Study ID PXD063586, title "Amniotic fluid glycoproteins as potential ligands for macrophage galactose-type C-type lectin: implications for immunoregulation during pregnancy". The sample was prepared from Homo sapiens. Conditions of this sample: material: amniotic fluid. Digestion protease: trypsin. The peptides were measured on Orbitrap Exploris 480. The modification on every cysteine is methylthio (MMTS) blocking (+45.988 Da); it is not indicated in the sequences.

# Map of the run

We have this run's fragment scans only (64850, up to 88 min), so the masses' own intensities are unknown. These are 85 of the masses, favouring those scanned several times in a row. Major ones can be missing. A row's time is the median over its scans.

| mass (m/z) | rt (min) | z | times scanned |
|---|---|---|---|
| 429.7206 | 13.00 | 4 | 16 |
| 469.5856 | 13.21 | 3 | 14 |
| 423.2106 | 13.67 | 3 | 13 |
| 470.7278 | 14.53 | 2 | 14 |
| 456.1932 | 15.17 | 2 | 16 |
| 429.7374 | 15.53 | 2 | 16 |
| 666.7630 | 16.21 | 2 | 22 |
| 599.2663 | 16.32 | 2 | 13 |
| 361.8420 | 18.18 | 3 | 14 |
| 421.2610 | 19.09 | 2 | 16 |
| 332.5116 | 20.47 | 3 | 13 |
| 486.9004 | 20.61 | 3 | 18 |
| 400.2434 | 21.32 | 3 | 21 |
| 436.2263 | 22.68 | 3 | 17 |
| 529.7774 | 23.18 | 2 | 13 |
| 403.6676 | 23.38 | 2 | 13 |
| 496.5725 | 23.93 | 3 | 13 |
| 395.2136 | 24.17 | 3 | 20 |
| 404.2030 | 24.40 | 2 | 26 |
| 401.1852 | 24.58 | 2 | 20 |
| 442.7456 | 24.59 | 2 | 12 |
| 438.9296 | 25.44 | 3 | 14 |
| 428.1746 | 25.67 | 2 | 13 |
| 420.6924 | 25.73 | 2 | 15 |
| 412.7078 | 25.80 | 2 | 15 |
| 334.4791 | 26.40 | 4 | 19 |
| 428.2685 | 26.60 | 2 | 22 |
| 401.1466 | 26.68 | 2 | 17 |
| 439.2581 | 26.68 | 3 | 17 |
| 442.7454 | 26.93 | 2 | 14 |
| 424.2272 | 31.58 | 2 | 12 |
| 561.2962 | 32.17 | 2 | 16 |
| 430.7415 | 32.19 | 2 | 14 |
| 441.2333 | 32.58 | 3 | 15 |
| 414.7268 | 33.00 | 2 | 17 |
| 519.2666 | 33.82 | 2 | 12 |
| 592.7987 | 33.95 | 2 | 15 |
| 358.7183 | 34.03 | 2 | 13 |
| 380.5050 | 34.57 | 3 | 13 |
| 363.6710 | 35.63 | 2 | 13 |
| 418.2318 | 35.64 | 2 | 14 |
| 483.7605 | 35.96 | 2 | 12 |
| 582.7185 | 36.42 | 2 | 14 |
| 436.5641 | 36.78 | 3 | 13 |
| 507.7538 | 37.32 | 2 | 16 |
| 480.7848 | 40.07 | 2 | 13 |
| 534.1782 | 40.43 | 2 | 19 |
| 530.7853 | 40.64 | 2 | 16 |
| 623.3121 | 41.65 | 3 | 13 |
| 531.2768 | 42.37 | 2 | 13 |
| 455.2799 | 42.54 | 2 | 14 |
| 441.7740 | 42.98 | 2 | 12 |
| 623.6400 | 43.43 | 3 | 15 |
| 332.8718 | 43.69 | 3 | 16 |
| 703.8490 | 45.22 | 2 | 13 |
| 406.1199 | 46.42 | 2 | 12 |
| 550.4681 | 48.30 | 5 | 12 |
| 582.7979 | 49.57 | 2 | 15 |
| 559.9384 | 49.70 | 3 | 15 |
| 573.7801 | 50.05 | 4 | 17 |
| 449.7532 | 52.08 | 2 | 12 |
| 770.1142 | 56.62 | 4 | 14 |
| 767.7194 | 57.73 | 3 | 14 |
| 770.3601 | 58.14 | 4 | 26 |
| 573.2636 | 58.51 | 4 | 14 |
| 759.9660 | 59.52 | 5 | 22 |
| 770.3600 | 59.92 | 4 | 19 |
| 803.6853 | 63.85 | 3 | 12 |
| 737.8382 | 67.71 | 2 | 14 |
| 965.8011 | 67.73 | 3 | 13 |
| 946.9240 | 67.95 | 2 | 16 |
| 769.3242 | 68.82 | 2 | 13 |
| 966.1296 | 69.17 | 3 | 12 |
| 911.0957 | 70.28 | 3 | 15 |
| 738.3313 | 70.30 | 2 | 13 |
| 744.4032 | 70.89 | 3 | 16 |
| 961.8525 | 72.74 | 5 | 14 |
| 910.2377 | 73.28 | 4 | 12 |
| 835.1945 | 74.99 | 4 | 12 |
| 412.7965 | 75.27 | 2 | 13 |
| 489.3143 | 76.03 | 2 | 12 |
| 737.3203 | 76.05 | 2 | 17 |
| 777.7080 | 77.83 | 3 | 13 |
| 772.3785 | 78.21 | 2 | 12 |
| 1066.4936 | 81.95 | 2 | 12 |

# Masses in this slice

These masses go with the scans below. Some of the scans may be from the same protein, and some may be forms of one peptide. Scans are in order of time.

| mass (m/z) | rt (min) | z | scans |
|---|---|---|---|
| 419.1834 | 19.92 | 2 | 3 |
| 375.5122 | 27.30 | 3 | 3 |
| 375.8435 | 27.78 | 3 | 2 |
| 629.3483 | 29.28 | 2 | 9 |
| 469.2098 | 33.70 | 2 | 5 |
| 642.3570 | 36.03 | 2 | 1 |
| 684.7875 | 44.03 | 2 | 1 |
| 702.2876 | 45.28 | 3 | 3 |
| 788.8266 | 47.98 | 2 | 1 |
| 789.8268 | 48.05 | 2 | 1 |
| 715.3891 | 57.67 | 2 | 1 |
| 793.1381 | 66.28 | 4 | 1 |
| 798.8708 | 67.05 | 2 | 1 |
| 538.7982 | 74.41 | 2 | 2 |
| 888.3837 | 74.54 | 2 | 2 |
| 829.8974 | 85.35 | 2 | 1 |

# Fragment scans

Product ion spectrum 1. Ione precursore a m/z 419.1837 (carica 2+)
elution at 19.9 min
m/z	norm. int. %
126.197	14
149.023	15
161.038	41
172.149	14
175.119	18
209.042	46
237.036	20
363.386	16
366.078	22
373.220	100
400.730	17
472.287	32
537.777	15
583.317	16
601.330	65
Ranking:
- SCEVPTR	98%
Ion assignments: [(175.12, "y1"), (209.04, "a2"), (237.04, "b2"), (366.08, "b3"), (373.22, "y3"), (472.29, "y4"), (583.32, "y5-18"), (601.33, "y5")]

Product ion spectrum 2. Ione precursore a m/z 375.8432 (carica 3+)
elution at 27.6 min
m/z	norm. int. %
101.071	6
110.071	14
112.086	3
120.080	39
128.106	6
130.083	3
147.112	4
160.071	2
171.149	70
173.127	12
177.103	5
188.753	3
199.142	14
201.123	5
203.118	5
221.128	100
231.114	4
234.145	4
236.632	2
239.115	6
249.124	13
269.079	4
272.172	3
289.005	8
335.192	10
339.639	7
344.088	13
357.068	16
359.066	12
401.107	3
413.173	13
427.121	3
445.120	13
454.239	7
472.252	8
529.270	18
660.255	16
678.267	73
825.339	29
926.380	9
Ranking:
- VVTFCGHTSK isolated at M+1	90%
Ion assignments: [(110.07, "imm. H"), (120.08, "imm. F"), (147.11, "y1"), (171.15, "a2"), (173.13, "internal VT-28"), (199.14, "b2"), (201.12, "internal VT"), (221.13, "internal TF-28"), (231.11, "internal TF-18"), (234.15, "y2"), (236.63, "y4(2+)"), (239.12, "internal HT"), (249.12, "internal TF"), (335.19, "y3"), (339.64, "y6(2+)"), (413.17, "y7(2+)"), (454.24, "y4-18"), (472.25, "y4"), (529.27, "y5"), (660.26, "y6-18"), (678.27, "y6"), (825.34, "y7"), (926.38, "y8")]

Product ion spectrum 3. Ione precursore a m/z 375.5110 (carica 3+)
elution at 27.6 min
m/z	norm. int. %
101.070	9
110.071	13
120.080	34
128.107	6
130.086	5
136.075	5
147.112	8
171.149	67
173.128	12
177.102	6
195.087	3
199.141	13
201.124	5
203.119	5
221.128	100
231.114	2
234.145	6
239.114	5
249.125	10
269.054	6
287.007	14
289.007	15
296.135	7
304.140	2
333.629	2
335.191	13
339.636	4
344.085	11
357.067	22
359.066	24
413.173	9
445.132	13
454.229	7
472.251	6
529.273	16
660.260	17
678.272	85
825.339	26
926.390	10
Ranking:
- VVTFCGHTSK	99%
Ion assignments: [(110.07, "imm. H"), (120.08, "imm. F"), (130.09, "y1-17"), (147.11, "y1"), (171.15, "a2"), (173.13, "internal VT-28"), (195.09, "internal GH"), (199.14, "b2"), (201.12, "internal VT"), (221.13, "internal TF-28"), (231.11, "internal TF-18"), (234.15, "y2"), (239.11, "internal HT"), (249.13, "internal TF"), (296.14, "internal GHT"), (335.19, "y3"), (339.64, "y6(2+)"), (344.09, "internal CGH"), (413.17, "y7(2+)"), (445.13, "internal CGHT"), (472.25, "y4"), (529.27, "y5"), (660.26, "y6-18"), (678.27, "y6"), (825.34, "y7"), (926.39, "y8")]

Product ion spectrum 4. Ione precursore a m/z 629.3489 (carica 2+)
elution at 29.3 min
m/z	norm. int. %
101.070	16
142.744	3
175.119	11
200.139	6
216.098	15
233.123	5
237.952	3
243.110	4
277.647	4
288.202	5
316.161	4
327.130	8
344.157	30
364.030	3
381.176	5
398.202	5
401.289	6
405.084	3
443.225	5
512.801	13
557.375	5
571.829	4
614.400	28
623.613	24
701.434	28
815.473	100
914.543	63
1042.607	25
Ranking:
- TNQVNSGGVLLR	99%
Ion assignments: [(101.07, "imm. Q"), (175.12, "y1"), (216.10, "b2"), (243.11, "internal NQ"), (288.20, "y2"), (316.16, "a3"), (327.13, "b3-17"), (344.16, "b3"), (401.29, "y3"), (443.23, "b4"), (512.80, "y10-18(2+)"), (557.38, "y5"), (614.40, "y6"), (701.43, "y7"), (815.47, "y8"), (914.54, "y9"), (1042.61, "y10")]

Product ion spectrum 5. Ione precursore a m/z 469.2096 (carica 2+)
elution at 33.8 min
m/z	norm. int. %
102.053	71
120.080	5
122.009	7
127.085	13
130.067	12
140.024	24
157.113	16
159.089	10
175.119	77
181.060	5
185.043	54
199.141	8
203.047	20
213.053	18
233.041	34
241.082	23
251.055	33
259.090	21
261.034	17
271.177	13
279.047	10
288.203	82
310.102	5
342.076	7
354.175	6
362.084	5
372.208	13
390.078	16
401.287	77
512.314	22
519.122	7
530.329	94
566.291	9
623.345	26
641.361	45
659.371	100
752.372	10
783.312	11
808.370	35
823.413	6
Ranking:
- ECEEIIR	99%
Ion assignments: [(102.05, "a1"), (175.12, "y1"), (241.08, "internal EE-18"), (251.06, "a2"), (259.09, "internal EE"), (261.03, "b2-18"), (271.18, "y2-17"), (279.05, "b2"), (288.20, "y2"), (390.08, "b3-18"), (401.29, "y3"), (512.31, "y4-18"), (519.12, "b4-18"), (530.33, "y4"), (641.36, "y5-18"), (659.37, "y5"), (808.37, "y6")]

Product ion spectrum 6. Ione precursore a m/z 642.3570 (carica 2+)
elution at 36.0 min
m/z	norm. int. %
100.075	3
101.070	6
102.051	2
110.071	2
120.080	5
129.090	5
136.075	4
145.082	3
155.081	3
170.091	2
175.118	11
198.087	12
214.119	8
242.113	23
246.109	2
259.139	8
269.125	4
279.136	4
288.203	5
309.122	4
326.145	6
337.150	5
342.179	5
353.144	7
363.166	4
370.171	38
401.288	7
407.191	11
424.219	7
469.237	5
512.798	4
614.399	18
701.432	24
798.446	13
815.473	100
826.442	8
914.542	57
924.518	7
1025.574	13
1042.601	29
Against scan 4, this peptide measures about 26.02 Da heavier. Shared peaks include that scan's y1, y2, y3, y6, y7, y8, y9 and y10. Shifted by that mass: that scan's b2 to 242.11, b3 to 370.17, b4 to 469.24.
Ranking:
- [Delta:H(2)C(2)]-TNQVNSGGVLLR	80%
Ion assignments: [(100.08, "a1"), (101.07, "imm. Q"), (175.12, "y1"), (214.12, "a2"), (242.11, "b2"), (288.20, "y2"), (342.18, "a3"), (353.14, "b3-17"), (370.17, "b3"), (401.29, "y3"), (469.24, "b4"), (512.80, "y10-18(2+)"), (614.40, "y6"), (701.43, "y7"), (798.45, "y8-17"), (815.47, "y8"), (914.54, "y9"), (1025.57, "y10-17"), (1042.60, "y10")]

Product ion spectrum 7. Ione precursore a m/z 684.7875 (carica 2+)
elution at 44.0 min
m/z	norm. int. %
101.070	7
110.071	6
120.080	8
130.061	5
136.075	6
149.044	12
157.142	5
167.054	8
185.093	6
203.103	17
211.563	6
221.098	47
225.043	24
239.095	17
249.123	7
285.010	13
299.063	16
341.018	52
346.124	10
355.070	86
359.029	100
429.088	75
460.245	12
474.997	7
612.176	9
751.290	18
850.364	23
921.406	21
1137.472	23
Ranking:
- TEDTAVYYCTR isolated at M+1	99%
Ion assignments: [(136.08, "imm. Y"), (203.10, "a2"), (346.12, "b3"), (751.29, "y5"), (850.36, "y6"), (921.41, "y7"), (1137.47, "y9")]

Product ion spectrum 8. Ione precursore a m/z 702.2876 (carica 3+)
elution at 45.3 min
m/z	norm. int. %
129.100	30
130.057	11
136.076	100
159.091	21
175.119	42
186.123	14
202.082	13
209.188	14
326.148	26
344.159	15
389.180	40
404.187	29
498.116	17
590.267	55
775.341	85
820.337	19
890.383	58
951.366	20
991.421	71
Ranking:
- GKEQCVEMYTDGQWNDR	99%
Ion assignments: [(136.08, "imm. Y"), (159.09, "imm. W"), (175.12, "y1"), (186.12, "b2"), (404.19, "y3"), (590.27, "y4"), (775.34, "y6"), (820.34, "b7"), (890.38, "y7"), (951.37, "b8"), (991.42, "y8")]

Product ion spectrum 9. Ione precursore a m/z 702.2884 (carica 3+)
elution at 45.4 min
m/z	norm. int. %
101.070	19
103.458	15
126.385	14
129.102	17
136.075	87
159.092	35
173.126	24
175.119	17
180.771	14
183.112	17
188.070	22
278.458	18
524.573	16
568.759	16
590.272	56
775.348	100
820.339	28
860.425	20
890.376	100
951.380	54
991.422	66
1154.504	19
The same precursor as scan 8 and at about the same time. Recurring here: scan 8's b7, b8, y1, y4, y6, y7 and y8.
Ranking:
- GKEQCVEMYTDGQWNDR	90%
Ion assignments: [(101.07, "imm. Q"), (136.08, "imm. Y"), (159.09, "imm. W"), (175.12, "y1"), (590.27, "y4"), (775.35, "y6"), (820.34, "b7"), (890.38, "y7"), (951.38, "b8"), (991.42, "y8"), (1154.50, "y9")]

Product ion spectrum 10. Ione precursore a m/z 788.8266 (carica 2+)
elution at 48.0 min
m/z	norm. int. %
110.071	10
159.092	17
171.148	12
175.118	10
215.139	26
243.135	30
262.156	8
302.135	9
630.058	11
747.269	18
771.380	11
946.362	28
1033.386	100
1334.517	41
Ranking:
- LESDVSAQMEYCR	90%
Ion assignments: [(175.12, "y1"), (215.14, "a2"), (243.14, "b2"), (302.14, "internal SDV"), (747.27, "y5"), (946.36, "y7"), (1033.39, "y8"), (1334.52, "y11")]

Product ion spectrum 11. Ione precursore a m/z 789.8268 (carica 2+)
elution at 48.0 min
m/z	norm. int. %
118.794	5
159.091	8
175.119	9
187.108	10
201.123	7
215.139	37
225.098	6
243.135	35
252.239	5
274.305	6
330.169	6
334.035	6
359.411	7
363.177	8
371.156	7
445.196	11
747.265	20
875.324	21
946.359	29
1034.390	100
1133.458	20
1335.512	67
Ranking:
- LESDVSAQMEYCR isolated at M+2	90%
- LESDVSAQ[Deamidated]MEYCR isolated at M+1	5%
A deamidated peptide is hard to tell from a heavier isotope of the unmodified one.
Ion assignments (best match): [(175.12, "y1"), (215.14, "a2"), (243.14, "b2"), (330.17, "b3"), (445.20, "b4"), (747.27, "y5"), (875.32, "y6"), (946.36, "y7")]

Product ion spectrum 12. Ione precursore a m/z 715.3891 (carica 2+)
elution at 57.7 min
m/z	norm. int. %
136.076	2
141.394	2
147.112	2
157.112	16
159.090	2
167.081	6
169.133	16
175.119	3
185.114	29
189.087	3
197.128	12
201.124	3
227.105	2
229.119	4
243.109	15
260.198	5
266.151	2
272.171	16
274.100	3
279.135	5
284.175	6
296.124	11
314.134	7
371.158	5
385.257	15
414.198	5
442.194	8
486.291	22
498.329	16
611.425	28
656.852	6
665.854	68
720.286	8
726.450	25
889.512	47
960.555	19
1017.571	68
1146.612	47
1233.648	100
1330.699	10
Ranking:
- VPSEGAYDIILPR	99%
Ion assignments: [(136.08, "imm. Y"), (169.13, "a2"), (175.12, "y1"), (197.13, "b2"), (201.12, "internal DI-28"), (229.12, "internal DI"), (266.15, "b3-18"), (272.17, "y2"), (296.12, "internal PSE-18"), (314.13, "internal PSE"), (371.16, "internal PSEG"), (385.26, "y3"), (442.19, "internal PSEGA"), (611.43, "y5"), (656.85, "y12-18(2+)"), (665.85, "y12(2+)"), (726.45, "y6"), (889.51, "y7"), (960.56, "y8"), (1017.57, "y9"), (1146.61, "y10"), (1233.65, "y11"), (1330.70, "y12")]

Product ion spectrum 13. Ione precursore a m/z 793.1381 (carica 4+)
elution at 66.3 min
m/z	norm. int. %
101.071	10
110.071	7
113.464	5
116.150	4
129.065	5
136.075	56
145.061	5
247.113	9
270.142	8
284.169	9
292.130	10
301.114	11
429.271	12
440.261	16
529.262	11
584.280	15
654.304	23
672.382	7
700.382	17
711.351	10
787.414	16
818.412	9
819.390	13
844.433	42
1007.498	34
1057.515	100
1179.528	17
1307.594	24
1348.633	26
Ranking:
- RPVSPYSGYN[Deamidated]GQLLTSVYQPTEMALMHK isolated at M+1	45%
- RPVSPYSGYN[Deamidated]GQLLTSVYQ[Deamidated]PTEMALMHK	15%
Ion assignments (best match): [(101.07, "imm. Q"), (110.07, "imm. H"), (136.08, "imm. Y"), (145.06, "internal SG"), (284.17, "y2"), (292.13, "internal YQ"), (301.11, "internal N[Deamidated]GQ"), (440.26, "b4"), (529.26, "y9(2+)"), (584.28, "y10-18(2+)"), (654.30, "b12(2+)"), (672.38, "a6"), (700.38, "b6"), (787.41, "b7"), (818.41, "y14(2+)"), (844.43, "b8"), (1007.50, "b9"), (1057.52, "y9"), (1179.53, "b11"), (1307.59, "b12"), (1348.63, "y11")]

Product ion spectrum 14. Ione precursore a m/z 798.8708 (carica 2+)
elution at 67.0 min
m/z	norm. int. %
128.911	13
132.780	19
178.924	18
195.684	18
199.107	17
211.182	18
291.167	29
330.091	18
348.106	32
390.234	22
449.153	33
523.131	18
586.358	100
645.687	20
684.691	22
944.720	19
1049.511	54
Ranking:
- TPCTVSCNIPVVSGK	90%
Ion assignments: [(199.11, "b2"), (291.17, "y3"), (330.09, "b3-18"), (348.11, "b3"), (390.23, "y4"), (449.15, "b4"), (586.36, "y6"), (1049.51, "y10")]

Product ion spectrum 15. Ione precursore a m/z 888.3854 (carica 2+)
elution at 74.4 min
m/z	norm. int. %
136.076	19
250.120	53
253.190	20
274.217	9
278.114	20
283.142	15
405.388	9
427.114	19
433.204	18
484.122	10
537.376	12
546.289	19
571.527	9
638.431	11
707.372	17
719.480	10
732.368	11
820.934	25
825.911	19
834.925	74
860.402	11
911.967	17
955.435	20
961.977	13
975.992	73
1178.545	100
Ranking:
- NYCGLPGEYWLGNDK isolated at M+1	90%
Ion assignments: [(136.08, "imm. Y"), (250.12, "a2"), (278.11, "b2"), (427.11, "b3"), (433.20, "y4"), (546.29, "y5"), (732.37, "y6"), (1178.55, "y10")]

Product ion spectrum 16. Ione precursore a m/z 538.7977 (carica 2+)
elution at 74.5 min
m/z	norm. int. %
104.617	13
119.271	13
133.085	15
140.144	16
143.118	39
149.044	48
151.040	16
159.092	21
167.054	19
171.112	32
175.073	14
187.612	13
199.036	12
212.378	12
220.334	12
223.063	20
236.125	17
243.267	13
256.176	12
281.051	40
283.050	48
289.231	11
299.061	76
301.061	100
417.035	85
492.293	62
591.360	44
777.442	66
Ranking:
- GLEWVGFIR	99%
Ion assignments: [(143.12, "a2"), (159.09, "imm. W"), (171.11, "b2"), (492.29, "y4"), (591.36, "y5"), (777.44, "y6")]

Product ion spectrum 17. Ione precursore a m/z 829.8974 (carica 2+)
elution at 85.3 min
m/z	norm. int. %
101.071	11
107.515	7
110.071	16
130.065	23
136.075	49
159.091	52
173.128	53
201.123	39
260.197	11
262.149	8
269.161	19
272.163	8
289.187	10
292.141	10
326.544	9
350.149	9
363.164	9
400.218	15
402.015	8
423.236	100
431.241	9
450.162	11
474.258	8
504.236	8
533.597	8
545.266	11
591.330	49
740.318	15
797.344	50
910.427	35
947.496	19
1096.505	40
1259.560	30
Ranking:
- SIAQYWLGCPAPGHL	99%
Ion assignments: [(101.07, "imm. Q"), (110.07, "imm. H"), (136.08, "imm. Y"), (159.09, "imm. W"), (173.13, "a2"), (201.12, "b2"), (269.16, "y2"), (272.16, "b3"), (292.14, "internal PGH"), (350.15, "internal YW"), (363.16, "internal AQY"), (400.22, "b4"), (423.24, "y4"), (545.27, "b5-18"), (591.33, "y6"), (740.32, "y7"), (797.34, "y8"), (910.43, "y9"), (1096.51, "y10"), (1259.56, "y11")]

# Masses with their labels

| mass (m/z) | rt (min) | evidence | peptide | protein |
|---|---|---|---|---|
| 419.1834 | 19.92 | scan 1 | SCEVPTR | CD55 |
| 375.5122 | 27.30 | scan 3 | VVTFCGHTSK | C1QC |
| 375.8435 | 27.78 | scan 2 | VVTFCGHTSK isolated at M+1 | C1QC |
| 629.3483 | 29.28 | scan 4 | TNQVNSGGVLLR | C1QC |
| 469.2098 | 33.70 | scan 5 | ECEEIIR | FGB |
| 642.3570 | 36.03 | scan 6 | [Delta:H(2)C(2)]-TNQVNSGGVLLR (uncertain) | C1QC, if the peptide is right |
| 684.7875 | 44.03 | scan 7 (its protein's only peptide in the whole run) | TEDTAVYYCTR isolated at M+1 | IGHV3-49 (or a close relative) (rests on one peptide) |
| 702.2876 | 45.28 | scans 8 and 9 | GKEQCVEMYTDGQWNDR | SFTPA1 (or a close relative) |
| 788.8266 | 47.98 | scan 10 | LESDVSAQMEYCR | FGB |
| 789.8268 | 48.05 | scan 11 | LESDVSAQMEYCR isolated at M+2 | FGB |
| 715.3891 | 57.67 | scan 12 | VPSEGAYDIILPR | GPRC5C |
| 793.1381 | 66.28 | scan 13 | RPVSPYSGYN[Deamidated]GQLLTSVYQPTEMALMHK isolated at M+1 (only a guess) | GPRC5C, if the peptide is right |
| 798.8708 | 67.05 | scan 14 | TPCTVSCNIPVVSGK | FGB |
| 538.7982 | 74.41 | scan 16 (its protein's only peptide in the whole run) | GLEWVGFIR | IGHV3-49 (rests on one peptide) |
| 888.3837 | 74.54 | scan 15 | NYCGLPGEYWLGNDK isolated at M+1 | FGB |
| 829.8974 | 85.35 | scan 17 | SIAQYWLGCPAPGHL | VTN |

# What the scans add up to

- Scans 2, 3 and 4: 2 peptides of Complement C1q subcomponent subunit C (C1QC, P02747). These scans cover residues 189-210 of its 245 residues. Scan 6 may belong here too.
- Scans 5, 10, 11, 14 and 15: 4 peptides of Fibrinogen beta chain (FGB, P02675). These scans cover residues 212-246 and 314-328 of its 491 residues.
- Scans 7 and 16: 2 peptides of Immunoglobulin heavy variable 3-49 (IGHV3-49, A0A0A0MS15). These scans cover residues 63-71 and 109-119 of its 119 residues. 1 of the peptides could also come from a close relative.